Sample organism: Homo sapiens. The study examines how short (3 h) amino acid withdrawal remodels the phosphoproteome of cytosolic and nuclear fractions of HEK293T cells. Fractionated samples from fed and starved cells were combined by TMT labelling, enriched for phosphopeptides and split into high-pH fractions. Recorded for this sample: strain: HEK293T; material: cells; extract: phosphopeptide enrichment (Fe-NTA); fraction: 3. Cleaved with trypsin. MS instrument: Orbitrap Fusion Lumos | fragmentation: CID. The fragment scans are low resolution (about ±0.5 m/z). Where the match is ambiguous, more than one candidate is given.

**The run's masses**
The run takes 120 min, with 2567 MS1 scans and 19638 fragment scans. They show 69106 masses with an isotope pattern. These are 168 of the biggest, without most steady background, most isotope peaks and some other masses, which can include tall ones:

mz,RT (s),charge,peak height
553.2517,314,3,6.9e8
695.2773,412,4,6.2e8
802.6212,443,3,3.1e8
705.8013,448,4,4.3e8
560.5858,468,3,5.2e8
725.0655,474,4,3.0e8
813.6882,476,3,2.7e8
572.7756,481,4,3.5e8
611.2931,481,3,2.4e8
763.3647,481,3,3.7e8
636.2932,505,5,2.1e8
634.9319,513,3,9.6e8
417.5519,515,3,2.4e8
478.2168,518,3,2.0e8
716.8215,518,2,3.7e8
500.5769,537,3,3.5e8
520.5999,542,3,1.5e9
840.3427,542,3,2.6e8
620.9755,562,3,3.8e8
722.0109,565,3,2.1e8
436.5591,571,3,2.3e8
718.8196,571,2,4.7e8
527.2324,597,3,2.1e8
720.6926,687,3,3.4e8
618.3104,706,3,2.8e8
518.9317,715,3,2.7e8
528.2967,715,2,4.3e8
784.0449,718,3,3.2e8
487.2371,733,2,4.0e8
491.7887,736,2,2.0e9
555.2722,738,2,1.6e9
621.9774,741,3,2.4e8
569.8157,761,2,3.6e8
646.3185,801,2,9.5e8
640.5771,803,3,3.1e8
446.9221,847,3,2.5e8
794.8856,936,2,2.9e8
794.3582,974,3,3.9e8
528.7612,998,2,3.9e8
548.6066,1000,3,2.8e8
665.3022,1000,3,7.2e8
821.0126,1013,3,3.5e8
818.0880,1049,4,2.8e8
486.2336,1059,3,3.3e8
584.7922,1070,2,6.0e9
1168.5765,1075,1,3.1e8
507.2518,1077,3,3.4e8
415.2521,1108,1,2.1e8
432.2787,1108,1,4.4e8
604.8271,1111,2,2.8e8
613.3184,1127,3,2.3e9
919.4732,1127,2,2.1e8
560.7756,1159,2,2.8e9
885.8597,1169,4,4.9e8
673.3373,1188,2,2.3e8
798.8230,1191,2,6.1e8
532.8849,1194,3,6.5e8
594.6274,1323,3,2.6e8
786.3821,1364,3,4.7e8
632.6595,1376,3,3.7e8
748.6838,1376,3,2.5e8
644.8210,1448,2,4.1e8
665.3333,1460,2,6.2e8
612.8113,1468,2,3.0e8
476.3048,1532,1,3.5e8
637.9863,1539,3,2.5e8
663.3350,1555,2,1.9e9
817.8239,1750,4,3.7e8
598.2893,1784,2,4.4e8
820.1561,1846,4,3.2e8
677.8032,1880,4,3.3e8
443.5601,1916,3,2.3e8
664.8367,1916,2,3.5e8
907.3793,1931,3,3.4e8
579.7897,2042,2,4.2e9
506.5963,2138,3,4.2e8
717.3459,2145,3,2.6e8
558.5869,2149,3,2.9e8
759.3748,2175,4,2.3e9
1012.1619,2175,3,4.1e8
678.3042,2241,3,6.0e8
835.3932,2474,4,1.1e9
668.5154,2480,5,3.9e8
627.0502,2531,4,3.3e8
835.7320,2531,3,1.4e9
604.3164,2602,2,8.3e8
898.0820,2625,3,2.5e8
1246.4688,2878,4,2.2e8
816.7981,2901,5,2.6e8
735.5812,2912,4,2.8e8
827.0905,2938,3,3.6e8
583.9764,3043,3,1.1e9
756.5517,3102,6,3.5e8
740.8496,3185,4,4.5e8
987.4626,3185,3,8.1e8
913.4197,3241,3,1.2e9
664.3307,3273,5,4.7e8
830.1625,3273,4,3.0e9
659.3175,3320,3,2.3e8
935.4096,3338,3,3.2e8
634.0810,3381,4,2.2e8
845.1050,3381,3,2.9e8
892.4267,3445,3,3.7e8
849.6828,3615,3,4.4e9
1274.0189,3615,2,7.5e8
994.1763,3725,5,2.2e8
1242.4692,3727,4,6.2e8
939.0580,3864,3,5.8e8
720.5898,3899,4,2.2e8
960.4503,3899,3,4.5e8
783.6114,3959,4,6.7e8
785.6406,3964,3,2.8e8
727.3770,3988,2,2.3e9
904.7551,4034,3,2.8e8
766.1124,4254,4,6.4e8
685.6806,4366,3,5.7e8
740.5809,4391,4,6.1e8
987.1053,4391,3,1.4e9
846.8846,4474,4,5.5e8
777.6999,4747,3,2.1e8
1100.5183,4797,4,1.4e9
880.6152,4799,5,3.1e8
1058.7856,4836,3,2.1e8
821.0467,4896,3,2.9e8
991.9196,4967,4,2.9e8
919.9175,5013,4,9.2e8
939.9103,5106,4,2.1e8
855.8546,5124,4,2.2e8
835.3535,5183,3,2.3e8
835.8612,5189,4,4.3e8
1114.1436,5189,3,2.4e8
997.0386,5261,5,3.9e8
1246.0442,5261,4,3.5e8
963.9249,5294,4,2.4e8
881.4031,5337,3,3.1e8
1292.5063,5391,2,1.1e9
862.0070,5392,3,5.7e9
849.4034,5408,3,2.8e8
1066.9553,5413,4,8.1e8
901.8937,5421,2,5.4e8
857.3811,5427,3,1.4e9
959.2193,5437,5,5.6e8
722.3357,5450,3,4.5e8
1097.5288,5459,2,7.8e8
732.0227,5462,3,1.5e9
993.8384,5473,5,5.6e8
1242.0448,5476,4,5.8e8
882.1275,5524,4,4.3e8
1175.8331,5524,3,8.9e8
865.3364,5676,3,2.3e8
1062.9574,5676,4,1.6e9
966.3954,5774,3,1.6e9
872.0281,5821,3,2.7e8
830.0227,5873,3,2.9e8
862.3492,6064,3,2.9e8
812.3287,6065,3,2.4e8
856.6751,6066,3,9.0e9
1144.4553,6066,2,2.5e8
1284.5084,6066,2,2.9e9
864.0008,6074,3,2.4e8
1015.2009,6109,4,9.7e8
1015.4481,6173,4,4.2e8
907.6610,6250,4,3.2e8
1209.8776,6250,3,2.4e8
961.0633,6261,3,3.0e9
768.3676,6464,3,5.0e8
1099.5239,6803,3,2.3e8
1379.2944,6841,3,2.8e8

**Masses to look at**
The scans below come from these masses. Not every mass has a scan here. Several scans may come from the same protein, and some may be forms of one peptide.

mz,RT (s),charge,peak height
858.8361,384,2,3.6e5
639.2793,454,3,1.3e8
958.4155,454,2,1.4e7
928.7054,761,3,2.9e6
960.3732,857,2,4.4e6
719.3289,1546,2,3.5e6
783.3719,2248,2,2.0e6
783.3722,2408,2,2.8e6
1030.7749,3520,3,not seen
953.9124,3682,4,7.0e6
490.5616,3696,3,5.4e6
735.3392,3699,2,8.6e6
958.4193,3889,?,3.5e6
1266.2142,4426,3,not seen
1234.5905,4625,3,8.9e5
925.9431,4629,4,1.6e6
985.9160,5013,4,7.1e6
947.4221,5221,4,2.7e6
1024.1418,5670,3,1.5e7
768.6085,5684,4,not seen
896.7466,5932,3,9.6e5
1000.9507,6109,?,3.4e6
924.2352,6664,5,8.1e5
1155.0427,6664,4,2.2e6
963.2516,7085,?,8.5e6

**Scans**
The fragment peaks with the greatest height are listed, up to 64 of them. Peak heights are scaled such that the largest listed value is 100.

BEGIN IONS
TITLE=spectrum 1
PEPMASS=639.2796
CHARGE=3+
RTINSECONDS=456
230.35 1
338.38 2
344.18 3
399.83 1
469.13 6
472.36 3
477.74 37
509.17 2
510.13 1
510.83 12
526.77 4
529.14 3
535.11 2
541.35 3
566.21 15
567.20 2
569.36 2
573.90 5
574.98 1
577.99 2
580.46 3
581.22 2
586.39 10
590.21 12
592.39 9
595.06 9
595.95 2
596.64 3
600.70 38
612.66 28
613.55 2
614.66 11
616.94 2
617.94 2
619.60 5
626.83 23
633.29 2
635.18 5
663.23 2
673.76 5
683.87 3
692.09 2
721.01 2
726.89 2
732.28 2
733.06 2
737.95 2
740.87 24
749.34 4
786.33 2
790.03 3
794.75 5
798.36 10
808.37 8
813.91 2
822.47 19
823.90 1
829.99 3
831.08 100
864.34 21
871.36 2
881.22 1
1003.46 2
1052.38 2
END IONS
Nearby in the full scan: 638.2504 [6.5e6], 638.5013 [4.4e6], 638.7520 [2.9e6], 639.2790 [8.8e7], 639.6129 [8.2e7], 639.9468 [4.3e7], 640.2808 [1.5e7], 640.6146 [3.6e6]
Rank 1: [TMT6plex]-NQGGYDRYS[Phospho]GGNYR (prob. 99%)
Labelled peaks:
m/z 477.74: y8-H3PO4²⁺
m/z 740.87: b12-H3PO4²⁺
m/z 626.83: b9-H3PO4²⁺
m/z 864.34: b6
m/z 822.47: b13-H3PO4²⁺
m/z 566.21: y5
m/z 510.83: b7²⁺
m/z 586.39: b4
m/z 798.36: y7-H3PO4
m/z 592.39: b8²⁺
m/z 635.18: y6-H3PO4
m/z 673.76: y12-H3PO4²⁺
m/z 749.34: b5
m/z 526.77: y8²⁺
m/z 472.36: b2
m/z 790.03: b12²⁺
m/z 344.18: b1
m/z 683.87: b11-H3PO4²⁺
m/z 529.14: b3
m/z 871.36: b13²⁺
m/z 509.17: y4
m/z 732.28: b5-NH3
m/z 737.95: y13-H3PO4²⁺
m/z 1052.38: y8
m/z 567.20: y5 isotope

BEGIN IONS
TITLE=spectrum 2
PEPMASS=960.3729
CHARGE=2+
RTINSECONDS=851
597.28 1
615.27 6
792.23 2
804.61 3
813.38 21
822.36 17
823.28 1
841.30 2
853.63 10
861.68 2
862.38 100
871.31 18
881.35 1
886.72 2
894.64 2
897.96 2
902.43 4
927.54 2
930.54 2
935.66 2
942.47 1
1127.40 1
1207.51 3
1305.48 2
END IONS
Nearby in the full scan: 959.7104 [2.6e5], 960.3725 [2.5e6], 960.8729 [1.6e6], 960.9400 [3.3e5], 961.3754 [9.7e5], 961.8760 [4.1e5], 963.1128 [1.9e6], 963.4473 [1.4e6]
Rank 1: [TMT6plex]-S[Phospho]RS[Phospho]RS[Phospho]FDYNYR (prob. 55%); or something else (prob. 45%)
Labelled peaks:
m/z 615.27: y4
m/z 1207.51: b7-H3PO4
m/z 1305.48: b7

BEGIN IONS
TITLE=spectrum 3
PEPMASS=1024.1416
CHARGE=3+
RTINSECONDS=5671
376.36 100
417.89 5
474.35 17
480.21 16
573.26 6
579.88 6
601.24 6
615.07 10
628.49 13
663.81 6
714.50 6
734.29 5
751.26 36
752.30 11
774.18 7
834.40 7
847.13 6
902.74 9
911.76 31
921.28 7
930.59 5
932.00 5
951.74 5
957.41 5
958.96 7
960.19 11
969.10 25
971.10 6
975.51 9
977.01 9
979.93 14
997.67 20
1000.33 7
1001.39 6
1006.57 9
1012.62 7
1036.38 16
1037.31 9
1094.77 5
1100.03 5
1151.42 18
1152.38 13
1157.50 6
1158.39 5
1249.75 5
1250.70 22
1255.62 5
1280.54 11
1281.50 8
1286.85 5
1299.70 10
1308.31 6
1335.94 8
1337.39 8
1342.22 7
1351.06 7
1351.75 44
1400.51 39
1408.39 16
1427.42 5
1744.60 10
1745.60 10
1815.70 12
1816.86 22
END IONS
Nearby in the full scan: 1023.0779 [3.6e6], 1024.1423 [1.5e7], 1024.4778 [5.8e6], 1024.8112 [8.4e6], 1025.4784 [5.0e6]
Rank 1: [TMT6plex]-EDVSNFDDEFTSEAPILT[Phospho]PPREPR (prob. 99%)
Labelled peaks:
m/z 376.36: y6²⁺
m/z 1400.51: b22²⁺
m/z 751.26: y6
m/z 911.76: y16-H3PO4²⁺
m/z 969.10: y17-H3PO4²⁺
m/z 1151.42: b8
m/z 474.35: b2 or y8-H3PO4²⁺
m/z 1036.38: b7
m/z 1152.38: b8 isotope
m/z 628.49: y10²⁺
m/z 1815.70: b14
m/z 752.30: y6 isotope
m/z 960.19: y16²⁺
m/z 1280.54: b9
m/z 615.07: y11-H3PO4²⁺
m/z 1745.60: b13 isotope
m/z 1744.60: b13
m/z 1037.31: b7 isotope
m/z 1281.50: b9 isotope
m/z 1351.06: b22-H3PO4²⁺
m/z 921.28: b6
m/z 834.40: y7-H3PO4
m/z 774.18: b5
m/z 663.81: y11²⁺
m/z 573.26: b3
m/z 847.13: y15-H3PO4²⁺
m/z 1157.50: y10-H3PO4
m/z 734.29: y6-NH3
m/z 417.89: y7-H3PO4²⁺
m/z 1286.85: b21-H3PO4²⁺
m/z 1255.62: y10
m/z 1100.03: y19-H3PO4²⁺
m/z 1249.75: y21²⁺
m/z 1427.42: b10

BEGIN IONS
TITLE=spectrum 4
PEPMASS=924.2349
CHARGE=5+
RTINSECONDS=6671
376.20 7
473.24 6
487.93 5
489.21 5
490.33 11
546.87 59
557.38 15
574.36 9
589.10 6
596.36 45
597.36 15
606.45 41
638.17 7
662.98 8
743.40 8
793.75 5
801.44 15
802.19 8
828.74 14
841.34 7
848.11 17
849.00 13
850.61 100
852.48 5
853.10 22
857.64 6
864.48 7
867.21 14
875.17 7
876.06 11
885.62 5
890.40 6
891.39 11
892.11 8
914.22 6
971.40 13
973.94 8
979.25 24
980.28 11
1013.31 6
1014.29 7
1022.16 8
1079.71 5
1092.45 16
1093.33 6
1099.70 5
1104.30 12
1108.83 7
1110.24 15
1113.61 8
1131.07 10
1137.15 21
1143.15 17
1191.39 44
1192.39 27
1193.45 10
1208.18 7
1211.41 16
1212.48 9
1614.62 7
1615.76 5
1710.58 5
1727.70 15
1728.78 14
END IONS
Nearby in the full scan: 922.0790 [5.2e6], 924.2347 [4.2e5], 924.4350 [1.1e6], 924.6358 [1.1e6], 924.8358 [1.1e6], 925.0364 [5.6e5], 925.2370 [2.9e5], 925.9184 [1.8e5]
Rank 1: [TMT6plex]-SESGEEMLVPFQDTPVEVEQNTELPDYLPEDES[Phospho]PTK[TMT6plex] (prob. 90%)
Labelled peaks:
m/z 850.61: y12²⁺
m/z 546.87: b8²⁺
m/z 596.36: b9²⁺
m/z 1191.39: b9
m/z 606.45: y8²⁺
m/z 1192.39: b9 isotope
m/z 979.25: b7
m/z 1143.15: y17²⁺
m/z 848.11: b6
m/z 1211.41: y8
m/z 1092.45: b8
m/z 801.44: y12-H3PO4²⁺
m/z 971.40: y14²⁺
m/z 980.28: b7 isotope
m/z 574.36: y3
m/z 1212.48: y8 isotope
m/z 662.98: y9²⁺
m/z 376.20: y1
m/z 1208.18: y19-H3PO4²⁺
m/z 1093.33: b8 isotope

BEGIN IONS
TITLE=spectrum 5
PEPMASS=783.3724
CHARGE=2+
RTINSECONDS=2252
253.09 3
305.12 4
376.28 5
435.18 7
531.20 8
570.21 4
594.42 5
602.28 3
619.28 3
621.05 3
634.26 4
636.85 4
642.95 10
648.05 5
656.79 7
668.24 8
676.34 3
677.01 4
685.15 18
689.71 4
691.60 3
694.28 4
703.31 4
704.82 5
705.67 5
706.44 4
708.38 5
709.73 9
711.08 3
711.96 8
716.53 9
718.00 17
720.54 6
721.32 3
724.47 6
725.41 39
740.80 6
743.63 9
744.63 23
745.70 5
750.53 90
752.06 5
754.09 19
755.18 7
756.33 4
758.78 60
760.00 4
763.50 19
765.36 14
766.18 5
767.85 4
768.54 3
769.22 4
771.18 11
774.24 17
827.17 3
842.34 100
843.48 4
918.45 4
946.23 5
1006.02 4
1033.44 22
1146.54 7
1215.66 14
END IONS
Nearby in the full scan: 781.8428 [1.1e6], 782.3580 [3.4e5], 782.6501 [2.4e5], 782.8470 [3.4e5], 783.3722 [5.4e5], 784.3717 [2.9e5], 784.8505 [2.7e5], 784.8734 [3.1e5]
Rank 1: [TMT6plex]-TLSASTQDLS[Phospho]PH (prob. 98%)
Labelled peaks:
m/z 1033.44: b8
m/z 774.24: precursor-H2O²⁺
m/z 1215.66: b10-H3PO4
m/z 531.20: b3
m/z 1146.54: b9
m/z 435.18: y4-H3PO4
m/z 946.23: y8-H2O
m/z 648.05: y5
m/z 918.45: b7
m/z 602.28: b4
m/z 253.09: y2

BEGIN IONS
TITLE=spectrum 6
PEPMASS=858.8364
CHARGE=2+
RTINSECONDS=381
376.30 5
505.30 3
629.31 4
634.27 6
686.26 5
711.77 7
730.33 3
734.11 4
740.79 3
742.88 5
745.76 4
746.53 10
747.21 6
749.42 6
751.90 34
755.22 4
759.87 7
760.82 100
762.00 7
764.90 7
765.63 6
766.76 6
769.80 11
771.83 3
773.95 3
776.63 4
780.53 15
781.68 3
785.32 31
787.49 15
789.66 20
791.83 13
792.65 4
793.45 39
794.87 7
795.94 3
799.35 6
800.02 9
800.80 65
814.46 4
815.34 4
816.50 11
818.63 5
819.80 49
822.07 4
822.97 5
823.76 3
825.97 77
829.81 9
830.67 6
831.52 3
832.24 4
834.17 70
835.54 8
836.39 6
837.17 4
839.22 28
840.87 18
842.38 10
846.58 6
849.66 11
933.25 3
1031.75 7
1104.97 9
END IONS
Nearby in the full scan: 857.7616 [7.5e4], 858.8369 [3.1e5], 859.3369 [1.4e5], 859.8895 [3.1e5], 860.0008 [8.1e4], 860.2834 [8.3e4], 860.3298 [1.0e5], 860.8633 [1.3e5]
Rank 1: [TMT6plex]-S[Phospho]SSDS[Phospho]DDEEK[TMT6plex] (prob. 45%); or [TMT6plex]-SS[Phospho]SDS[Phospho]DDEEK[TMT6plex] (prob. 20%); or [TMT6plex]-SSS[Phospho]DS[Phospho]DDEEK[TMT6plex] (prob. 20%); or something else (prob. 15%)
The site of the modification is ambiguous.
Labelled peaks (top candidate):
m/z 849.66: precursor-H2O²⁺
m/z 749.42: y4
m/z 634.27: y3
m/z 376.30: y1
m/z 686.26: b4
m/z 755.22: b5-H3PO4
m/z 505.30: y2

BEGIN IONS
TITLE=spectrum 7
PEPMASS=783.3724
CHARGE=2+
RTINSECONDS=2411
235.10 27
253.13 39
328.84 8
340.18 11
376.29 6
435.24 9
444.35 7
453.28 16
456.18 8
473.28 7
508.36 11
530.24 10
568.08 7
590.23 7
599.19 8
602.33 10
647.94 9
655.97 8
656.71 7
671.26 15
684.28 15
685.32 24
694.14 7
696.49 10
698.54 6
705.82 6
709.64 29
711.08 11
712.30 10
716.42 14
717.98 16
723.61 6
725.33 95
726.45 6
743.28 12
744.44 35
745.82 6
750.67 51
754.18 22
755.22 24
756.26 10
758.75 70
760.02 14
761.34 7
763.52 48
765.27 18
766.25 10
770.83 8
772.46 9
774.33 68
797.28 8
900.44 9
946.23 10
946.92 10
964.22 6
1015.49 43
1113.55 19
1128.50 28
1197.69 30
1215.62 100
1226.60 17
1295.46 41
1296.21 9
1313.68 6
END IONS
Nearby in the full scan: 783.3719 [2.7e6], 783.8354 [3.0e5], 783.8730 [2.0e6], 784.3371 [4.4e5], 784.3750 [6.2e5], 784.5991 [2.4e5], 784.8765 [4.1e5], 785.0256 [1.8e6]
Rank 1: [TMT6plex]-TLSAS[Phospho]TQDLSPH (prob. 90%); or [TMT6plex]-TLSAST[Phospho]QDLSPH (prob. 5%)
The site of the modification is ambiguous.
Labelled peaks (top candidate):
m/z 1215.62: b10-H3PO4
m/z 774.33: precursor-H2O²⁺
m/z 1015.49: b8-H3PO4
m/z 253.13: y2
m/z 1128.50: b9-H3PO4
m/z 235.10: y2-H2O
m/z 1113.55: b8
m/z 1226.60: b9
m/z 453.28: y4
m/z 671.26: b5-H3PO4
m/z 340.18: y3
m/z 602.33: b4
m/z 696.49: y6
m/z 435.24: y4-H2O
m/z 900.44: b7-H3PO4
m/z 772.46: b6-H3PO4
m/z 797.28: y7
m/z 568.08: y5
m/z 444.35: b2
m/z 964.22: y8
m/z 1313.68: b10

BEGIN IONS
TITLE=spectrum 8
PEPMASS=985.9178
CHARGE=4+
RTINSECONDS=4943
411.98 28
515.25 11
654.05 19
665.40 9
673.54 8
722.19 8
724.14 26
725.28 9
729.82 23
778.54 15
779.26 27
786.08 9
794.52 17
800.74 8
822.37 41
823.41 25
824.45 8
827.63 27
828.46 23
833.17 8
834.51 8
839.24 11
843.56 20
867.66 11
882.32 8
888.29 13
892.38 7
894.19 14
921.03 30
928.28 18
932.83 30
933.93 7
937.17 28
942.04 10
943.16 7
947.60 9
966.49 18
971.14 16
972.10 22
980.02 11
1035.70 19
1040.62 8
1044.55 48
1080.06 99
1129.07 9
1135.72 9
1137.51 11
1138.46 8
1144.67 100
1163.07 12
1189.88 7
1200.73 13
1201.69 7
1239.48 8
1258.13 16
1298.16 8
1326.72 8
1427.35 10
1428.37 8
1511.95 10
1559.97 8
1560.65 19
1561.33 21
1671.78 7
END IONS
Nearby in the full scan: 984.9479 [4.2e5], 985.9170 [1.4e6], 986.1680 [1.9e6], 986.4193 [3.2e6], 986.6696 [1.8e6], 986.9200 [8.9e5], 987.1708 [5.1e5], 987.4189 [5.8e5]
Rank 1: [TMT6plex]-S[Phospho]AS[Phospho]S[Phospho]ES[Phospho]EAENLEAQPQSTVRPEEIPPIPENR (prob. 85%); or something else (prob. 15%)
Labelled peaks:
m/z 1080.06: y19²⁺
m/z 822.37: y7
m/z 411.98: y7²⁺
m/z 724.14: y12²⁺
m/z 823.41: y7 isotope
m/z 1561.33: y27-H2O²⁺
m/z 654.05: y17³⁺
m/z 1258.13: y22²⁺
m/z 971.14: y17-H2O²⁺
m/z 1200.73: y21²⁺
m/z 515.25: y4
m/z 867.66: y15²⁺
m/z 980.02: y17²⁺
m/z 1427.35: b9
m/z 1040.62: b15²⁺
m/z 722.19: b10-H3PO4²⁺
m/z 1298.16: b8
m/z 800.74: y21³⁺
m/z 1428.37: b9 isotope
m/z 892.38: b12²⁺

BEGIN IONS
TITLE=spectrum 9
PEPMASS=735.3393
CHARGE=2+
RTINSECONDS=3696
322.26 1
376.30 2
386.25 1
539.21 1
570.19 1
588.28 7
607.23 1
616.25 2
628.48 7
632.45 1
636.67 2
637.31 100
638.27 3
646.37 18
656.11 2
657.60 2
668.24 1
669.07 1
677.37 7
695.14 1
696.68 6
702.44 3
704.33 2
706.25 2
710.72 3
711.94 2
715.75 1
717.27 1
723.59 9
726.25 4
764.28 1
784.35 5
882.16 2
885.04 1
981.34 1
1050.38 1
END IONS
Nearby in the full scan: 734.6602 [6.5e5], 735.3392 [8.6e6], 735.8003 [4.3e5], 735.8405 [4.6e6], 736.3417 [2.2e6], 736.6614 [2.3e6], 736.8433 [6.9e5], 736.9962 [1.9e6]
Rank 1: [TMT6plex]-RSDS[Phospho]LLS[Phospho]FR (prob. 60%); or [TMT6plex]-RS[Phospho]DSLLS[Phospho]FR (prob. 30%)
The site of the modification is ambiguous.
Labelled peaks (top candidate):
m/z 588.28: b3
m/z 784.35: y6-H3PO4
m/z 726.25: precursor-H2O²⁺

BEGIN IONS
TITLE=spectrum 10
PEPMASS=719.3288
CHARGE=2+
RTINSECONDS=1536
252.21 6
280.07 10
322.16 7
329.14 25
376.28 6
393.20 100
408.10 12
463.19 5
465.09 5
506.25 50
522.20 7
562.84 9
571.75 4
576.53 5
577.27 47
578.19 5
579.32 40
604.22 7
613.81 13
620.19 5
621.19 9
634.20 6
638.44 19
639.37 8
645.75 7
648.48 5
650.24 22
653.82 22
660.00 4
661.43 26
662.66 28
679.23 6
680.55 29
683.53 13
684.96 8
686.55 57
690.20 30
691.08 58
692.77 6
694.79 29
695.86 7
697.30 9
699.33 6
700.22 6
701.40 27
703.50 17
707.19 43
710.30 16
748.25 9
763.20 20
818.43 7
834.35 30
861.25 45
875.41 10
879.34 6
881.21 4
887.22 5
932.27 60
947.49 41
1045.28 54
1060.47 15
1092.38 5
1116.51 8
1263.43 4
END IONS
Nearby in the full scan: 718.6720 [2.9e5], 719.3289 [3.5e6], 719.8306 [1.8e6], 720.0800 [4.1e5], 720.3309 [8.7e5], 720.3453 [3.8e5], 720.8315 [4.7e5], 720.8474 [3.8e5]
Rank 1: [Acetyl]-AS[Phospho]PQGGQIAIAM[Oxidation]R (prob. 99%)
Labelled peaks:
m/z 393.20: y3
m/z 932.27: y9 or b9
m/z 1045.28: b10
m/z 506.25: y4
m/z 577.27: y5
m/z 861.25: b8
m/z 947.49: b10-H3PO4
m/z 579.32: y11²⁺
m/z 834.35: b9-H3PO4
m/z 690.20: y6
m/z 662.66: y12²⁺
m/z 653.82: y12-H2O²⁺
m/z 650.24: b7-H3PO4
m/z 763.20: b8-H3PO4
m/z 710.30: precursor-H2O²⁺
m/z 1060.47: y10
m/z 613.81: y12-H3PO4²⁺
m/z 408.10: b4-H3PO4
m/z 875.41: y8
m/z 280.07: b3-H3PO4
m/z 748.25: b7
m/z 1116.51: b11
m/z 818.43: y7
m/z 322.16: y2
m/z 522.20: b6-H3PO4
m/z 578.19: y5 isotope
m/z 465.09: b5-H3PO4
m/z 620.19: b6
m/z 1263.43: b12

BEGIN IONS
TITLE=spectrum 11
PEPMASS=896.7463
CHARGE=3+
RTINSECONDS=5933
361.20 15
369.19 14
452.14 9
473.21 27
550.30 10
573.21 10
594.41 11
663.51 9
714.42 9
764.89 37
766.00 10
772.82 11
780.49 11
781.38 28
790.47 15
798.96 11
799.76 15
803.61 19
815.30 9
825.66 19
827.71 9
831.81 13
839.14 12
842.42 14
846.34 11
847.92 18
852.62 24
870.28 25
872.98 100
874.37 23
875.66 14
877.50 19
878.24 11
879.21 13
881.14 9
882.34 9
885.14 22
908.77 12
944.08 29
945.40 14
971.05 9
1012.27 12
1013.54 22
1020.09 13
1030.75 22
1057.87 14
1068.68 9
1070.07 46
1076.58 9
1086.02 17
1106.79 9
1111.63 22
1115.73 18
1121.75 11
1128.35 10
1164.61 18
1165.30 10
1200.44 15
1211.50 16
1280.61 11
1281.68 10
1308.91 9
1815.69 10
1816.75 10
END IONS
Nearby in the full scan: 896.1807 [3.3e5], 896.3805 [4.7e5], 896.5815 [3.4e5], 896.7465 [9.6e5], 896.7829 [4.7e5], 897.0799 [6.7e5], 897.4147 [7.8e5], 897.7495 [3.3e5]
Compared with scan 3, the neutral mass is about 382.19 Da lighter. The peaks in common include scan 3's b3, b9 and b14. Moved by the same mass: scan 3's y6 to 369.19 (y3 here).
Rank 1: [TMT6plex]-EDVSNFDDEFTSEAPILT[Phospho]PPR (prob. 90%)
Labelled peaks:
m/z 872.98: b13²⁺
m/z 1070.07: b17²⁺
m/z 764.89: b11²⁺
m/z 1111.63: b18-H3PO4²⁺
m/z 1013.54: b16²⁺
m/z 369.19: y3
m/z 908.77: b14²⁺ or y16-H3PO4²⁺
m/z 1280.61: b9
m/z 1816.75: b14 isotope
m/z 550.30: y4
m/z 1281.68: b9 isotope
m/z 573.21: b3
m/z 1815.69: b14
m/z 663.51: y5
m/z 452.14: y4-H3PO4
m/z 714.42: b10²⁺

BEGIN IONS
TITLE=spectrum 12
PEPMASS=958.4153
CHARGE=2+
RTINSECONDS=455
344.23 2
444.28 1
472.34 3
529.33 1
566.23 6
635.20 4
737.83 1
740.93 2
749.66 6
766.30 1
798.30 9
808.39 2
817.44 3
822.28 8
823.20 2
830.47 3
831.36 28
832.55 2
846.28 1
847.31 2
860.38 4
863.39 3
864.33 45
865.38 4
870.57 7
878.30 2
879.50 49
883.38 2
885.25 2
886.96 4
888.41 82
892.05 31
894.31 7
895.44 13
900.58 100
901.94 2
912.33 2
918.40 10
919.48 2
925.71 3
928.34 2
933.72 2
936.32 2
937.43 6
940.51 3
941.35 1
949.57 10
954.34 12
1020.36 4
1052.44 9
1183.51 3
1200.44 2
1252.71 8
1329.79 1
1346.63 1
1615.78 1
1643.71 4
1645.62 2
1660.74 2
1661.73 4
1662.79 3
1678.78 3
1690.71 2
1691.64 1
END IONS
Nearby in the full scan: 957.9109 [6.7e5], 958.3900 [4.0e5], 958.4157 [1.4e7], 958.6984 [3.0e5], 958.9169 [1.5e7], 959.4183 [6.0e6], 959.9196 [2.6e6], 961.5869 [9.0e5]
The same neutral mass as scan 1, at another charge and at about the same time. The peaks in common include scan 1's b1, b2, b6, y5 and y8.
Rank 1: [TMT6plex]-NQGGYDRYS[Phospho]GGNYR (prob. 99%)
Labelled peaks:
m/z 864.33: b6
m/z 954.34: y8-H3PO4
m/z 949.57: precursor-H2O²⁺
m/z 798.30: y7-H3PO4
m/z 1052.44: y8
m/z 1252.71: b9-H3PO4
m/z 822.28: b13-H3PO4²⁺
m/z 566.23: y5
m/z 865.38: b6 isotope
m/z 635.20: y6-H3PO4
m/z 1020.36: b7
m/z 1643.71: b13-H3PO4
m/z 1183.51: b8
m/z 472.34: b2
m/z 847.31: b6-NH3
m/z 878.30: y7-H2O
m/z 344.23: b1
m/z 740.93: b12-H3PO4²⁺
m/z 1346.63: y12-H3PO4
m/z 444.28: a2

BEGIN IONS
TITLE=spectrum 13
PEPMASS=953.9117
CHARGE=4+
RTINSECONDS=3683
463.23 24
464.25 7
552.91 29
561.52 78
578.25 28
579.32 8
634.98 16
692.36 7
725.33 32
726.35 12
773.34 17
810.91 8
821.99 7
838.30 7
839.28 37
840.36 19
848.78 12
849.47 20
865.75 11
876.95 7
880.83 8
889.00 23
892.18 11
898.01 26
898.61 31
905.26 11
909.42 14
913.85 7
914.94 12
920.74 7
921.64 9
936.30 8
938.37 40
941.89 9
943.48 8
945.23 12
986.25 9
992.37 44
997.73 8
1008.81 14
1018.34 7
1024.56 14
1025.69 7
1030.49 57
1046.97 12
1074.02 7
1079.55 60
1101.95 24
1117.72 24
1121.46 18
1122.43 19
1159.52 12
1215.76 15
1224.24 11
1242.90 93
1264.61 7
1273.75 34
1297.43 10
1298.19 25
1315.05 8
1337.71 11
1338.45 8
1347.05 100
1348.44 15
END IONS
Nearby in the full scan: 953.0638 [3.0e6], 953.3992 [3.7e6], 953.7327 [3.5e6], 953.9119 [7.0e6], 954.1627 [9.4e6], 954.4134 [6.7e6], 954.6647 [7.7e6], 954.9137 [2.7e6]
Rank 1: [TMT6plex]-DHNS[Phospho]EDEDEDK[TMT6plex]YADDIDM[Oxidation]PGQNFDSK[TMT6plex] (prob. 95%)
Labelled peaks:
m/z 561.52: y8²⁺
m/z 992.37: b21³⁺
m/z 839.28: y5
m/z 725.33: y4
m/z 578.25: y3
m/z 1101.95: b14²⁺
m/z 1117.72: b24³⁺
m/z 463.23: y2
m/z 840.36: y5 isotope
m/z 1121.46: y8
m/z 773.34: y16³⁺ or b15³⁺
m/z 634.98: y9²⁺
m/z 1215.76: b16²⁺
m/z 1008.81: b12²⁺
m/z 1024.56: y7
m/z 726.35: y4 isotope
m/z 1159.52: y16²⁺
m/z 892.18: b5
m/z 1224.24: b17-H3PO4²⁺
m/z 1297.43: b18-H3PO4²⁺
m/z 579.32: y3 isotope
m/z 936.30: y20³⁺
m/z 692.36: y10²⁺
m/z 1025.69: y7 isotope

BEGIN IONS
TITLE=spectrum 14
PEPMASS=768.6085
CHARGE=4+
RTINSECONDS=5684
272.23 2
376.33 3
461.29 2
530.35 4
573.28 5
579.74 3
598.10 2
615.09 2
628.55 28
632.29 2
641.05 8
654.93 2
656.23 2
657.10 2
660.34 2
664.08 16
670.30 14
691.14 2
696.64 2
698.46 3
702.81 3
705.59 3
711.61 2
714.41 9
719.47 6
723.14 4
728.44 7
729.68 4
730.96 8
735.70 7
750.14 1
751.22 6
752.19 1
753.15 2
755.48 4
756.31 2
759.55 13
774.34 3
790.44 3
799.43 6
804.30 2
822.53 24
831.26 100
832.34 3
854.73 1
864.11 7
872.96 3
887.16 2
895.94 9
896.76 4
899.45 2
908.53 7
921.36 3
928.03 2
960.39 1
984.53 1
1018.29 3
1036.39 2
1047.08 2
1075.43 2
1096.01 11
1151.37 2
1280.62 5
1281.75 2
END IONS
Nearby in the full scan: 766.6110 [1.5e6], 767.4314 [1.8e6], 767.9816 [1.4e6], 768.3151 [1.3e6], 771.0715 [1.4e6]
Rank 1: [TMT6plex]-EDVSNFDDEFTSEAPILT[Phospho]PPREPR as its M+1 isotope (prob. 99%)
Labelled peaks:
m/z 628.55: y10²⁺
m/z 822.53: y14²⁺
m/z 664.08: y11²⁺
m/z 895.94: y15²⁺
m/z 714.41: b10²⁺
m/z 728.44: y12²⁺
m/z 908.53: b14²⁺
m/z 799.43: b12-H2O²⁺
m/z 751.22: y6
m/z 1280.62: b9
m/z 573.28: b3
m/z 723.14: y13-H3PO4²⁺
m/z 774.34: b5
m/z 921.36: b6
m/z 376.33: y6²⁺
m/z 872.96: b13²⁺
m/z 615.09: y11-H3PO4²⁺
m/z 1036.39: b7
m/z 1281.75: b9 isotope
m/z 752.19: y6 isotope

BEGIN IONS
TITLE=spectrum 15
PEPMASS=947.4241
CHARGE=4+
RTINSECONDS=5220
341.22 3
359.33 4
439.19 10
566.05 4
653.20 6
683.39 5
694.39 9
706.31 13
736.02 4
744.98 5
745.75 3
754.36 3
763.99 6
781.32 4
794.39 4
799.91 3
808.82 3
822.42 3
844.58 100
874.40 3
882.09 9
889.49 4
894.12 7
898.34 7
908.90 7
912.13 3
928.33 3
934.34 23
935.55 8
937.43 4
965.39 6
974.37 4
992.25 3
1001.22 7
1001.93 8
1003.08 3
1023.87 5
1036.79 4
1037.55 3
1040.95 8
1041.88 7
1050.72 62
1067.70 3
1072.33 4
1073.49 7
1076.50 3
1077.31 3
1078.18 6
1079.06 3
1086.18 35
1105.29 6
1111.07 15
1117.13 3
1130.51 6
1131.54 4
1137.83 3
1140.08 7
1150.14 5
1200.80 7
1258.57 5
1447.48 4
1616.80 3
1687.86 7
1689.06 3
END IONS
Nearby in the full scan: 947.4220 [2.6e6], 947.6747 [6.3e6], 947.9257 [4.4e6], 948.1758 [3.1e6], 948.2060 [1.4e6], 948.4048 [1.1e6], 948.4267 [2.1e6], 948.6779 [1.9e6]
Rank 1: [TMT6plex]-EPSYPMPVQETQAPES[Phospho]PGENSEQALQTLS[Phospho]PR (prob. 80%); or [TMT6plex]-EPSYPMPVQETQAPESPGENS[Phospho]EQALQTLS[Phospho]PR (prob. 20%)
The site of the modification is ambiguous.
Labelled peaks (top candidate):
m/z 844.58: b13²⁺
m/z 1050.72: y18²⁺
m/z 1086.18: y19²⁺
m/z 934.34: b6
m/z 706.31: b4
m/z 439.19: y3
m/z 694.39: b10²⁺
m/z 1040.95: b16²⁺ or b17-H3PO4²⁺
m/z 1687.86: b13
m/z 965.39: y8
m/z 1130.51: b8
m/z 653.20: y5
m/z 1150.14: y20²⁺
m/z 1258.57: b9
m/z 683.39: y6-H3PO4
m/z 1131.54: b8 isotope
m/z 937.43: y16²⁺
m/z 359.33: b1
m/z 781.32: y6
m/z 1689.06: b13 isotope
m/z 341.22: y3-H3PO4
m/z 1616.80: b12
m/z 1076.50: y9-NH3

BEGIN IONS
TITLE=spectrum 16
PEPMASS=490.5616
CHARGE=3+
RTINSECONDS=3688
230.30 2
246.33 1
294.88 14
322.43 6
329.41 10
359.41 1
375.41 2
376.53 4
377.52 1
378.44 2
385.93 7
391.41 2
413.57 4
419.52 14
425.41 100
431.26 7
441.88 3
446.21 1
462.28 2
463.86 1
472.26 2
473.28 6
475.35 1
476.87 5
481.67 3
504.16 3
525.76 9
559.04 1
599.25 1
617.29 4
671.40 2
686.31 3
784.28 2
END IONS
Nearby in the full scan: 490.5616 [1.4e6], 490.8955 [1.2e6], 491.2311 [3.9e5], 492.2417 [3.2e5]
Rank 1: [TMT6plex]-RSDS[Phospho]LLS[Phospho]FR (prob. 95%)
Labelled peaks:
m/z 294.88: b3²⁺
m/z 329.41: b4-H3PO4²⁺
m/z 525.76: b7-H3PO4²⁺
m/z 385.93: b5-H3PO4²⁺
m/z 473.28: b2
m/z 617.29: y5-H3PO4
m/z 441.88: y6²⁺
m/z 504.16: y4-H3PO4

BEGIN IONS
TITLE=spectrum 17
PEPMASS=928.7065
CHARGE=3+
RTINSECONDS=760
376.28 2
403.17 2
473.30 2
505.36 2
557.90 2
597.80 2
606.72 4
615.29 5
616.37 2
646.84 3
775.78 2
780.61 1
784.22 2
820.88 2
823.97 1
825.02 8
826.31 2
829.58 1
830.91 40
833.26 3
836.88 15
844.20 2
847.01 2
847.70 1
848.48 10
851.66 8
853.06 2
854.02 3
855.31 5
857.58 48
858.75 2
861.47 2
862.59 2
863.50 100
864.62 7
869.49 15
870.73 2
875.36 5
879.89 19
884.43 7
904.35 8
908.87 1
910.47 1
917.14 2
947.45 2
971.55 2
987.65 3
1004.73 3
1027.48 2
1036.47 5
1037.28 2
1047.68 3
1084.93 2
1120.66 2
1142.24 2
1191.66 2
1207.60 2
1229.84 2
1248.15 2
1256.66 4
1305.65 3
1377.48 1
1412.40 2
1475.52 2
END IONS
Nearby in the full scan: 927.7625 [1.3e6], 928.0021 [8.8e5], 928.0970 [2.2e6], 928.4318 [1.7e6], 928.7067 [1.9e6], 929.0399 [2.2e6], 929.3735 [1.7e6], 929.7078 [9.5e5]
Rank 1: [TMT6plex]-RTEARS[Phospho]S[Phospho]DEENGPPSS[Phospho]PDLDR (prob. 70%); or [TMT6plex]-RT[Phospho]EARS[Phospho]SDEENGPPSS[Phospho]PDLDR (prob. 5%); or [TMT6plex]-RTEARS[Phospho]S[Phospho]DEENGPPS[Phospho]SPDLDR (prob. 5%); or [TMT6plex]-RT[Phospho]EARSS[Phospho]DEENGPPSS[Phospho]PDLDR (prob. 5%)
The site of the modification is ambiguous.
Labelled peaks (top candidate):
m/z 869.49: y7
m/z 615.29: y5
m/z 1036.47: b16-H3PO4²⁺
m/z 1256.66: b20-H3PO4²⁺
m/z 646.84: b8²⁺
m/z 1305.65: b20²⁺
m/z 775.78: b10²⁺
m/z 597.80: b8-H3PO4²⁺
m/z 784.22: b11-H3PO4²⁺

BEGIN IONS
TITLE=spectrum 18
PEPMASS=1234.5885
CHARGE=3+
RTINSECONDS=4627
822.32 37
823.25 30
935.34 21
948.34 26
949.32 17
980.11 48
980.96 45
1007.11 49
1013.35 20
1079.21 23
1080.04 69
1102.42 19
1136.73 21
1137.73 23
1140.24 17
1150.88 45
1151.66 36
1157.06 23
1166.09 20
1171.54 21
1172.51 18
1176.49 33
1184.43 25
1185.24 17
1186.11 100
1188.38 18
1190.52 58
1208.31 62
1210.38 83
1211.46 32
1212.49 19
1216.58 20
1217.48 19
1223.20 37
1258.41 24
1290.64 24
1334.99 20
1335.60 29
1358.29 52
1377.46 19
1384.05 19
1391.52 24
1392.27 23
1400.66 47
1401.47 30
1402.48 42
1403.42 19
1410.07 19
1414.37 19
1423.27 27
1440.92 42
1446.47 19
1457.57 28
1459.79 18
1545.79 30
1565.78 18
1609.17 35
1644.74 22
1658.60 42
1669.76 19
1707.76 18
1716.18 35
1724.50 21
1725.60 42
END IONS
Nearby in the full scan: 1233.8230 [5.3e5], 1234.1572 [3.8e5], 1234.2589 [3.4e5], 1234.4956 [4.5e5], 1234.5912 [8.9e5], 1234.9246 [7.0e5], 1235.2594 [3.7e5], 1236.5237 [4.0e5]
Rank 1: [TMT6plex]-SASSES[Phospho]EAENLEAQ[Deamidated]PQSTVRPEEIPPIPENR (prob. 20%); or [TMT6plex]-SASS[Phospho]ESEAENLEAQPQSTVRPEEIPPIPENR as its M+1 isotope (prob. 15%); or [TMT6plex]-SASSES[Phospho]EAENLEAQPQSTVRPEEIPPIPENR as its M+1 isotope (prob. 15%); or [TMT6plex]-SAS[Phospho]SESEAENLEAQPQSTVRPEEIPPIPENR as its M+1 isotope (prob. 10%); or something else (prob. 40%)
Labelled peaks (top candidate):
m/z 1080.04: y19²⁺
m/z 1358.29: y24²⁺
m/z 980.11: y17²⁺
m/z 1440.92: b24²⁺
m/z 1658.60: b29-H3PO4²⁺
m/z 822.32: y7
m/z 1545.79: y13
m/z 1290.64: y11
m/z 1258.41: y22²⁺
m/z 1079.21: b18²⁺
m/z 935.34: y8
m/z 1384.05: b23²⁺
m/z 1707.76: b29²⁺

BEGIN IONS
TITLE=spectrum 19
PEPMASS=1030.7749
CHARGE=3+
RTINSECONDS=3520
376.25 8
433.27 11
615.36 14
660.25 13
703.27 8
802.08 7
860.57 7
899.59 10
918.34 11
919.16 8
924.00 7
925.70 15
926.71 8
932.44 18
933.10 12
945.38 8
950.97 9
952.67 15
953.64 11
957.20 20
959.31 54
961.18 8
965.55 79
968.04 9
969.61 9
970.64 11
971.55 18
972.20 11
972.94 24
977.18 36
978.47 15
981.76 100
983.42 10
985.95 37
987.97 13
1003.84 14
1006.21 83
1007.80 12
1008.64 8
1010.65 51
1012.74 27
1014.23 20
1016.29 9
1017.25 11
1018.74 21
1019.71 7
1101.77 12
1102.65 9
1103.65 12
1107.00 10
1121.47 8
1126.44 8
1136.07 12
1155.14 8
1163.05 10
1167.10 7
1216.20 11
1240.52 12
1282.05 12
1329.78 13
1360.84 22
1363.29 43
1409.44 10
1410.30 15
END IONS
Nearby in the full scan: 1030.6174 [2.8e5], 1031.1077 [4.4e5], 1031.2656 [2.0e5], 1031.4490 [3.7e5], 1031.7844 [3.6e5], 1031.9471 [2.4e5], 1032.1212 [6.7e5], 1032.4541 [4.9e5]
Rank 1: [TMT6plex]-ESSTFTDENPS[Phospho]ET[Phospho]EESEAAGGIGK[TMT6plex] (prob. 35%); or [TMT6plex]-ESSTFTDENPS[Phospho]ETEES[Phospho]EAAGGIGK[TMT6plex] (prob. 20%); or [TMT6plex]-ESSTFTDENPSET[Phospho]EES[Phospho]EAAGGIGK[TMT6plex] (prob. 10%); or something else (prob. 35%)
The site of the modification is ambiguous.
Labelled peaks (top candidate):
m/z 1018.74: y9
m/z 660.25: y5
m/z 987.97: b15-H3PO4²⁺
m/z 1329.78: b22²⁺
m/z 1240.52: b9
m/z 1136.07: b17-H2O²⁺
m/z 433.27: y2
m/z 1216.20: b19²⁺
m/z 376.25: y1
m/z 1126.44: b8
m/z 1167.10: b19-H3PO4²⁺
m/z 1019.71: y9 isotope

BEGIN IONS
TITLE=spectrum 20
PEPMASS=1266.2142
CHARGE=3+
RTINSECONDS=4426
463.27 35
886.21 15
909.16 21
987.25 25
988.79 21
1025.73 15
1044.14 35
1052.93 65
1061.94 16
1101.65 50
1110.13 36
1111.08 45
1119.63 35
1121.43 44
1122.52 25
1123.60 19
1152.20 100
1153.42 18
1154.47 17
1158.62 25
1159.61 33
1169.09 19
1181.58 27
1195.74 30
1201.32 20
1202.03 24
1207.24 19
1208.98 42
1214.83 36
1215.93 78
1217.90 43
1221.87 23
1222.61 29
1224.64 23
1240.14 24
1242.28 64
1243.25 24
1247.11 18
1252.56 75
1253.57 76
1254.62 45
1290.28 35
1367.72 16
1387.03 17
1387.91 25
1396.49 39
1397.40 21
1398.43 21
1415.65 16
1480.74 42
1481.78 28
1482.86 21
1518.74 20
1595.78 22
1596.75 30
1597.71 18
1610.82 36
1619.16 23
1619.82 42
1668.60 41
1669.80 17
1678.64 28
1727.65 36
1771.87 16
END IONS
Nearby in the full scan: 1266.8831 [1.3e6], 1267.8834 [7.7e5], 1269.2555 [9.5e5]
Against scan 13, the neutral mass is about 16.00 Da lighter. The peaks in common include scan 13's b14²⁺, b16²⁺, y2 and y8.
Rank 1: [TMT6plex]-DHNS[Phospho]EDEDEDK[TMT6plex]YADDIDMPGQNFDSK[TMT6plex] (prob. 98%)
Labelled peaks:
m/z 1215.93: b16²⁺
m/z 1252.56: y9
m/z 1052.93: b14-H3PO4²⁺
m/z 1101.65: b14²⁺
m/z 1121.43: y8
m/z 1208.98: y17²⁺
m/z 1480.74: y11
m/z 1110.13: b15-H3PO4²⁺
m/z 463.27: y2
m/z 1044.14: b13²⁺
m/z 1481.78: y11 isotope
m/z 1122.52: y8 isotope
m/z 1619.16: b24-H3PO4²⁺
m/z 1595.78: y12
m/z 1387.03: b19²⁺
m/z 1367.72: y10
m/z 1415.65: b20²⁺

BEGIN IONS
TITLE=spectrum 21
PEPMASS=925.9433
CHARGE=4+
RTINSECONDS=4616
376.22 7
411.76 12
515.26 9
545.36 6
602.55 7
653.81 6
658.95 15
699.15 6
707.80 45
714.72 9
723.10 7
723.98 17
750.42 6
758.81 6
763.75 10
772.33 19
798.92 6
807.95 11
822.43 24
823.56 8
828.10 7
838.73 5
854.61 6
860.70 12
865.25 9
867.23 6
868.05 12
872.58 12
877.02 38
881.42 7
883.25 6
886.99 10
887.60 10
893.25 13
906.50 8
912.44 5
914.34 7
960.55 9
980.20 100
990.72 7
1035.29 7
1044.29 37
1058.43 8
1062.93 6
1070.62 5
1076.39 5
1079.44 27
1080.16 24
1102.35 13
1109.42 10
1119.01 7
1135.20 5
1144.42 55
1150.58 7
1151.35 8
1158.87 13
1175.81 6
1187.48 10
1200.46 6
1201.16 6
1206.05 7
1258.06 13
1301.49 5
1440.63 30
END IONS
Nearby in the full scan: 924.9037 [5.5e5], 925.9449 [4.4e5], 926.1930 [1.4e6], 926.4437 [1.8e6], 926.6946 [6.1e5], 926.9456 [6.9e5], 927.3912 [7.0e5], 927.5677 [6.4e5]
Rank 1: [TMT6plex]-SAS[Phospho]SESEAENLEAQPQSTVRPEEIPPIPENR (prob. 25%); or [TMT6plex]-SASS[Phospho]ESEAENLEAQPQSTVRPEEIPPIPENR (prob. 25%); or [TMT6plex]-SASSES[Phospho]EAENLEAQPQSTVRPEEIPPIPENR (prob. 20%); or [TMT6plex]-S[Phospho]ASSESEAENLEAQPQSTVRPEEIPPIPENR (prob. 15%)
The site of the modification is ambiguous.
Labelled peaks (top candidate):
m/z 980.20: y17²⁺
m/z 1144.42: y20²⁺
m/z 707.80: b11²⁺
m/z 1044.29: y18²⁺
m/z 1440.63: b24²⁺
m/z 1079.44: y19²⁺ or b19-H3PO4²⁺
m/z 822.43: y7
m/z 772.33: b12²⁺
m/z 723.98: y12²⁺
m/z 658.95: b11-H3PO4²⁺
m/z 1258.06: y22²⁺
m/z 411.76: y7²⁺
m/z 807.95: b13²⁺
m/z 1187.48: b9
m/z 960.55: b8-H3PO4
m/z 515.26: y4
m/z 823.56: y7 isotope
m/z 1058.43: b8
m/z 1119.01: b19-H2O²⁺
m/z 653.81: y17³⁺
m/z 1135.20: y20-H2O²⁺
m/z 1301.49: b10

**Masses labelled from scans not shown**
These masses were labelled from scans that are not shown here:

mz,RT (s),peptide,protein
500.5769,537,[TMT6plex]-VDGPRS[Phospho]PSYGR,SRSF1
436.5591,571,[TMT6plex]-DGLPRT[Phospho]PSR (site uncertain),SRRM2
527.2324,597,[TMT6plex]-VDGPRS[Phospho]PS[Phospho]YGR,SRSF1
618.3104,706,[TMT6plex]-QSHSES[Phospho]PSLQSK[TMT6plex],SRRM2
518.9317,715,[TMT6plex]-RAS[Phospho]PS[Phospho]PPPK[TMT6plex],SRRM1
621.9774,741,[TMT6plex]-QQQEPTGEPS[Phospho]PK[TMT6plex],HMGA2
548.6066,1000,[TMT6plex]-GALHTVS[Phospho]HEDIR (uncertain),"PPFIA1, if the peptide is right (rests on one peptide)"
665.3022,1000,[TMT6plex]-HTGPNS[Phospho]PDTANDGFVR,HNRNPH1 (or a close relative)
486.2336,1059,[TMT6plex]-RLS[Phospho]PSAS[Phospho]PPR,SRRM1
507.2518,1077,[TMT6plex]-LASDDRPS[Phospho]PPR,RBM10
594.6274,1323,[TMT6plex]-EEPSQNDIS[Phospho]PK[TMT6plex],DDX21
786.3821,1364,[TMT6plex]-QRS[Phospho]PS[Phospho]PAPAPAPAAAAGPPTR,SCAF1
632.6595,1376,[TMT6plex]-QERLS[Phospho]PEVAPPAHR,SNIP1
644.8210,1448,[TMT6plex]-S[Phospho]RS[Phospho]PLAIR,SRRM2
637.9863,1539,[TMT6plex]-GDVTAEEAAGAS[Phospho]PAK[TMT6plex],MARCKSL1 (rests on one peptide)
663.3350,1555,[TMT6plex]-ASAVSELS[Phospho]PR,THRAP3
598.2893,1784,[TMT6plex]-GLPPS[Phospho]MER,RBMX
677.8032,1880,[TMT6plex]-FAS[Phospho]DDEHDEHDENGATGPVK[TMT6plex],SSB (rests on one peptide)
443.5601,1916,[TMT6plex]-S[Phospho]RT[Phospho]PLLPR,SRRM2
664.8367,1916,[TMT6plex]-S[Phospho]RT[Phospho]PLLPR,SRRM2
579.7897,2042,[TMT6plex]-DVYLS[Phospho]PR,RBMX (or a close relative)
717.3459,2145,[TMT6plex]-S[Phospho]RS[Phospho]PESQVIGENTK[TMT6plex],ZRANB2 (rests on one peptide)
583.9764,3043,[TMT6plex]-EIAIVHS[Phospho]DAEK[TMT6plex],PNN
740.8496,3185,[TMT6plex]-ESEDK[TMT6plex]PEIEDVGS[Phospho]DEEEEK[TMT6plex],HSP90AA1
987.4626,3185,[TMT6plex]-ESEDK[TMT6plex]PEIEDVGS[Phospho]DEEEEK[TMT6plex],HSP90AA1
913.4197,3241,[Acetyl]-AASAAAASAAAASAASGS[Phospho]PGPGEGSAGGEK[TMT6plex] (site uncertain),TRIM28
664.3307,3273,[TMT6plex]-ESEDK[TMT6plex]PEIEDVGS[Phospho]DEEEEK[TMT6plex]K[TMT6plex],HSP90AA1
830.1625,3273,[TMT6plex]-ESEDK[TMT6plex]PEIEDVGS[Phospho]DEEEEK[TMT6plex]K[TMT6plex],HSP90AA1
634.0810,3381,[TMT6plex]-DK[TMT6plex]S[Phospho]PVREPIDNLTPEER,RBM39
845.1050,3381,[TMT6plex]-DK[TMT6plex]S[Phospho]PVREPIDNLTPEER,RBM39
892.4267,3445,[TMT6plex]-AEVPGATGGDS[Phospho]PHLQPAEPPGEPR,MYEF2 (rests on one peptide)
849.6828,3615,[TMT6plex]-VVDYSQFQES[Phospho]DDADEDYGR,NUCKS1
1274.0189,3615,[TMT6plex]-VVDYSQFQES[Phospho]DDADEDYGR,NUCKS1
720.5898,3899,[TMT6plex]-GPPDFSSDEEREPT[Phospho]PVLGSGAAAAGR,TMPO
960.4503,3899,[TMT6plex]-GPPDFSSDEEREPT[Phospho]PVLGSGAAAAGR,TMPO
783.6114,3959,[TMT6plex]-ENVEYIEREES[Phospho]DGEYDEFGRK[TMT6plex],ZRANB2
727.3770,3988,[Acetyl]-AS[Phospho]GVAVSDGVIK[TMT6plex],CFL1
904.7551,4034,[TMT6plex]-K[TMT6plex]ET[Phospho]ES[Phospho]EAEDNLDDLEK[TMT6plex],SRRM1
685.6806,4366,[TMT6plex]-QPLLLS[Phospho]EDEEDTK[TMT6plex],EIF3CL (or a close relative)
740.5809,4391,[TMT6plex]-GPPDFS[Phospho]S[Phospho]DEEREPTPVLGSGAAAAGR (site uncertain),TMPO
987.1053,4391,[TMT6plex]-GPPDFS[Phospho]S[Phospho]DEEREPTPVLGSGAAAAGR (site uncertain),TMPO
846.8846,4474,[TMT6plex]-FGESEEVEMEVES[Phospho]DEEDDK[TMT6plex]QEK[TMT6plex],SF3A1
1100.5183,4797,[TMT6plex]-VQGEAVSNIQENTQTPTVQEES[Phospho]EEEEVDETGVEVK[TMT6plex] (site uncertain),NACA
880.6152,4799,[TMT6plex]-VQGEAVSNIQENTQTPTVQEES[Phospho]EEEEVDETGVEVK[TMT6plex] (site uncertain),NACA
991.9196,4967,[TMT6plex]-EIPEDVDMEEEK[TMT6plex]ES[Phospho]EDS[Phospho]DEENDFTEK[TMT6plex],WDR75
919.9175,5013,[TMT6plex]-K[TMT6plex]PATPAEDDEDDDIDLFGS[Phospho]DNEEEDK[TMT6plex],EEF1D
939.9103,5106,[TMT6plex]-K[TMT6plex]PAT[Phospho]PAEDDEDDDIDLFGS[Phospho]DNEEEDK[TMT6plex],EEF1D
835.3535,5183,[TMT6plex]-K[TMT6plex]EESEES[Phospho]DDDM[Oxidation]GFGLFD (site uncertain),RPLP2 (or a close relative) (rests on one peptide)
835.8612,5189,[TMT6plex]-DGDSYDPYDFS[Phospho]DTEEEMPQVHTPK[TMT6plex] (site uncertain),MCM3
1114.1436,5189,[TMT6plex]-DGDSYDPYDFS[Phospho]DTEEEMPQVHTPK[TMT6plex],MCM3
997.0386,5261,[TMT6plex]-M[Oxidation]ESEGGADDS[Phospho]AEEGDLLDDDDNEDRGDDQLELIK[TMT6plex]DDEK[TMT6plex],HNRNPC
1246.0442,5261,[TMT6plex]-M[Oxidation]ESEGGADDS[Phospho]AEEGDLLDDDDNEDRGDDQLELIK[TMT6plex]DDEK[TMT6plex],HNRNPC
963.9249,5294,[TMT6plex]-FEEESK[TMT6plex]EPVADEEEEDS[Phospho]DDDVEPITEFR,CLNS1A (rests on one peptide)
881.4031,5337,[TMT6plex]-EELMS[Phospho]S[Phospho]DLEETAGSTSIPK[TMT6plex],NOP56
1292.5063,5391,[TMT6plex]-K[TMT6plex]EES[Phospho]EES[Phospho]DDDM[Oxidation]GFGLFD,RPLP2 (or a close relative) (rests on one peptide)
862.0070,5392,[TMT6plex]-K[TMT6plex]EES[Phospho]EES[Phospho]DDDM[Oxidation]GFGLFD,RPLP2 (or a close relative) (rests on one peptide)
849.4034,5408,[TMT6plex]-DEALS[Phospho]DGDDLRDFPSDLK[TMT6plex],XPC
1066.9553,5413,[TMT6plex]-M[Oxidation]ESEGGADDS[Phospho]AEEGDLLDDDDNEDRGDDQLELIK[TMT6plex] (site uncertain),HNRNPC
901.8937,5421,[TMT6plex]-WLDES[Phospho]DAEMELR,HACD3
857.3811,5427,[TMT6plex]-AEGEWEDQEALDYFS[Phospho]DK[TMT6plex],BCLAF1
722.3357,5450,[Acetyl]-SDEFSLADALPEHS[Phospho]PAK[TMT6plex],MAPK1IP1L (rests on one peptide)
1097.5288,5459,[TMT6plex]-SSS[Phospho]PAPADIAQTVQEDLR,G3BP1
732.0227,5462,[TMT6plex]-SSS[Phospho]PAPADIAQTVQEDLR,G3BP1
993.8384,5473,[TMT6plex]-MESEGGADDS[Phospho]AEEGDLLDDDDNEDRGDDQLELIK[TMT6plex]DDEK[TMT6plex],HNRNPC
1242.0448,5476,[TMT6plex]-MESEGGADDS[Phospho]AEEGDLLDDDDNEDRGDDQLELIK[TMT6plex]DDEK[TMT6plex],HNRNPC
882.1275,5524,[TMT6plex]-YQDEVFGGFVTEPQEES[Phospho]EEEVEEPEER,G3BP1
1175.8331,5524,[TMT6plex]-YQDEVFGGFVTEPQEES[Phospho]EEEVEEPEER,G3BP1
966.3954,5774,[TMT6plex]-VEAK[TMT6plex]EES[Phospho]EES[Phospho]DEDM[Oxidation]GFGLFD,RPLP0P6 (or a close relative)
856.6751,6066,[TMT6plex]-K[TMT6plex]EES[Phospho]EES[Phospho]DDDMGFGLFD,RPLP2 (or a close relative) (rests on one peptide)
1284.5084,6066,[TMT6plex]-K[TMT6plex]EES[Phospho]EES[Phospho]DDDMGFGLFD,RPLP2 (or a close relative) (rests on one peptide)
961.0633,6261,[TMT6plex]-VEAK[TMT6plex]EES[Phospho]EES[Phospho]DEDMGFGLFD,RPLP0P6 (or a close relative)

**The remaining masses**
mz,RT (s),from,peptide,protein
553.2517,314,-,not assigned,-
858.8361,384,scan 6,[TMT6plex]-S[Phospho]SSDS[Phospho]DDEEK[TMT6plex] (site uncertain),SLU7
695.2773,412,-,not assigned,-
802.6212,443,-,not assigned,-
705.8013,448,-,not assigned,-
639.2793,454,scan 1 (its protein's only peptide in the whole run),[TMT6plex]-NQGGYDRYS[Phospho]GGNYR,RBM3 (rests on one peptide)
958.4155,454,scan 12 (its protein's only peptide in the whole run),[TMT6plex]-NQGGYDRYS[Phospho]GGNYR,RBM3 (rests on one peptide)
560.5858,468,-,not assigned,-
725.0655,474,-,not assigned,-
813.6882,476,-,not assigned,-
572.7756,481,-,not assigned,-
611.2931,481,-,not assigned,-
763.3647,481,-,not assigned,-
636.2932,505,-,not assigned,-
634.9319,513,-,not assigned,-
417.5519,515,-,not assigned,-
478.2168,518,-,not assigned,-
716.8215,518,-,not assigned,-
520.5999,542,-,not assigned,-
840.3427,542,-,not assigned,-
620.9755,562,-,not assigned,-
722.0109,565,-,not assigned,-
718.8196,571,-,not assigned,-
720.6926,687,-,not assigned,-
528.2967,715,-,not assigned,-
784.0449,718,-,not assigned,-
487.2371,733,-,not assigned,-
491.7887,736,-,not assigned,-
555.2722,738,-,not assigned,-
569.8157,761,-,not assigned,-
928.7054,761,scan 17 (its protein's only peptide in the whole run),[TMT6plex]-RTEARS[Phospho]S[Phospho]DEENGPPSS[Phospho]PDLDR (site uncertain),AKT1S1 (rests on one peptide)
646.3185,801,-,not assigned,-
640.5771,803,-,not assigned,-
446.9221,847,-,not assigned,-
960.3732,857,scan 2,[TMT6plex]-S[Phospho]RS[Phospho]RS[Phospho]FDYNYR (uncertain),"SRSF10, if the peptide is right"
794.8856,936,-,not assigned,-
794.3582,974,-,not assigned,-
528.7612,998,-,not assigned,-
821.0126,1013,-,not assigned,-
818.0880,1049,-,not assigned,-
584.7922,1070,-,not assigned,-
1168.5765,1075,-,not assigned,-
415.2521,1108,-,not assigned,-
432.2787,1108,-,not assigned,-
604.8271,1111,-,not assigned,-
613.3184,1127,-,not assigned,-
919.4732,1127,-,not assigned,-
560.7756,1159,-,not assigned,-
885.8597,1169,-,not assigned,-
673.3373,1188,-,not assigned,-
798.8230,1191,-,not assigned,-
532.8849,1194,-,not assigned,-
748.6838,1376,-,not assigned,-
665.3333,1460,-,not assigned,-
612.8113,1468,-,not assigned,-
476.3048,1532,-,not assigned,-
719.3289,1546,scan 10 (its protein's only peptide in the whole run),[Acetyl]-AS[Phospho]PQGGQIAIAM[Oxidation]R,PCGF1 (rests on one peptide)
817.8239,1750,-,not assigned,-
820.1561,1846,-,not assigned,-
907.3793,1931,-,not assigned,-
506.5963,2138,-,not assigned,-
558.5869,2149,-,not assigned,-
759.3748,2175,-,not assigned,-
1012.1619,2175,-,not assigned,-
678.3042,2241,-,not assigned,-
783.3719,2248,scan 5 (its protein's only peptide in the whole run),[TMT6plex]-TLSASTQDLS[Phospho]PH,KLC3 (rests on one peptide)
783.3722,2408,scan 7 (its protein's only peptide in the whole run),[TMT6plex]-TLSAS[Phospho]TQDLSPH (site uncertain),KLC3 (rests on one peptide)
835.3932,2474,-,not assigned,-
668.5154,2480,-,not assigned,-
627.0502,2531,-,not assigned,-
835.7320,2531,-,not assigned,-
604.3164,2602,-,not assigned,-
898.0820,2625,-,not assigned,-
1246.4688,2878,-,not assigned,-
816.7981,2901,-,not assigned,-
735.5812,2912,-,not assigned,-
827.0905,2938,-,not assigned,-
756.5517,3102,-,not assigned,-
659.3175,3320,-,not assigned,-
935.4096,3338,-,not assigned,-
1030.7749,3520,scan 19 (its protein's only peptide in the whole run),[TMT6plex]-ESSTFTDENPS[Phospho]ET[Phospho]EESEAAGGIGK[TMT6plex] (only a guess),"LCOR, if the peptide is right (rests on one peptide)"
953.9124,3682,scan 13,[TMT6plex]-DHNS[Phospho]EDEDEDK[TMT6plex]YADDIDM[Oxidation]PGQNFDSK[TMT6plex],SLU7
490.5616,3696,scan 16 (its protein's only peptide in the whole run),[TMT6plex]-RSDS[Phospho]LLS[Phospho]FR,CDC42EP1 (rests on one peptide)
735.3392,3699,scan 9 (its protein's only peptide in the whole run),[TMT6plex]-RSDS[Phospho]LLS[Phospho]FR (site uncertain),CDC42EP1 (rests on one peptide)
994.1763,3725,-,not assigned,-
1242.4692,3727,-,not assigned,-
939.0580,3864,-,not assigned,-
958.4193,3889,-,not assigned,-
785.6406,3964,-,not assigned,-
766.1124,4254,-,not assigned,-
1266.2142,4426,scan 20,[TMT6plex]-DHNS[Phospho]EDEDEDK[TMT6plex]YADDIDMPGQNFDSK[TMT6plex],SLU7
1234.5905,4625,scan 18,[TMT6plex]-SASSES[Phospho]EAENLEAQ[Deamidated]PQSTVRPEEIPPIPENR (only a guess),"PPIG, if the peptide is right"
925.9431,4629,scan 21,[TMT6plex]-SAS[Phospho]SESEAENLEAQPQSTVRPEEIPPIPENR (site uncertain),PPIG
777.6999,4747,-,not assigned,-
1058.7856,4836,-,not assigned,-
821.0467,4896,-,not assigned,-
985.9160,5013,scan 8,[TMT6plex]-S[Phospho]AS[Phospho]S[Phospho]ES[Phospho]EAENLEAQPQSTVRPEEIPPIPENR,PPIG
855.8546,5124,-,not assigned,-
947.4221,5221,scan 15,[TMT6plex]-EPSYPMPVQETQAPES[Phospho]PGENSEQALQTLS[Phospho]PR (site uncertain),MAVS
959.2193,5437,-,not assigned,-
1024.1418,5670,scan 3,[TMT6plex]-EDVSNFDDEFTSEAPILT[Phospho]PPREPR,PKN2
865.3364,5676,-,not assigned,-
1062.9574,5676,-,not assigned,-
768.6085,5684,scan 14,[TMT6plex]-EDVSNFDDEFTSEAPILT[Phospho]PPREPR as its M+1 isotope,PKN2
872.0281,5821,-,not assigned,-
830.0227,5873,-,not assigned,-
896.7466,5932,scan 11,[TMT6plex]-EDVSNFDDEFTSEAPILT[Phospho]PPR,PKN2
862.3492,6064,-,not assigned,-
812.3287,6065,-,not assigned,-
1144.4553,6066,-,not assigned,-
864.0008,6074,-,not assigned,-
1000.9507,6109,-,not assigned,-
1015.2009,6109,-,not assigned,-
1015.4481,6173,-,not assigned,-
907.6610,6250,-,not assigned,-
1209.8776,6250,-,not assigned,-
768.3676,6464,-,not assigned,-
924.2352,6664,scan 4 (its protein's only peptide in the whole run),[TMT6plex]-SESGEEMLVPFQDTPVEVEQNTELPDYLPEDES[Phospho]PTK[TMT6plex],ARMC1 (rests on one peptide)
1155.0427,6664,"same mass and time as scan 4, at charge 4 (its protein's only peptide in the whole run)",[TMT6plex]-SESGEEMLVPFQDTPVEVEQNTELPDYLPEDES[Phospho]PTK[TMT6plex],ARMC1 (rests on one peptide)
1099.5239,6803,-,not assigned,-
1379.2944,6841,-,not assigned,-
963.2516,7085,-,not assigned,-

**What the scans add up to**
- Scans 3, 11 and 14: 2 peptides of Serine/threonine-protein kinase N2 (PKN2, Q16513). These scans cover residues 941-964 of its 984 residues.
- Scans 6, 13 and 20: 2 peptides of Pre-mRNA-splicing factor SLU7 (SLU7, O95391). These scans cover residues 232-257 and 511-520 of its 586 residues.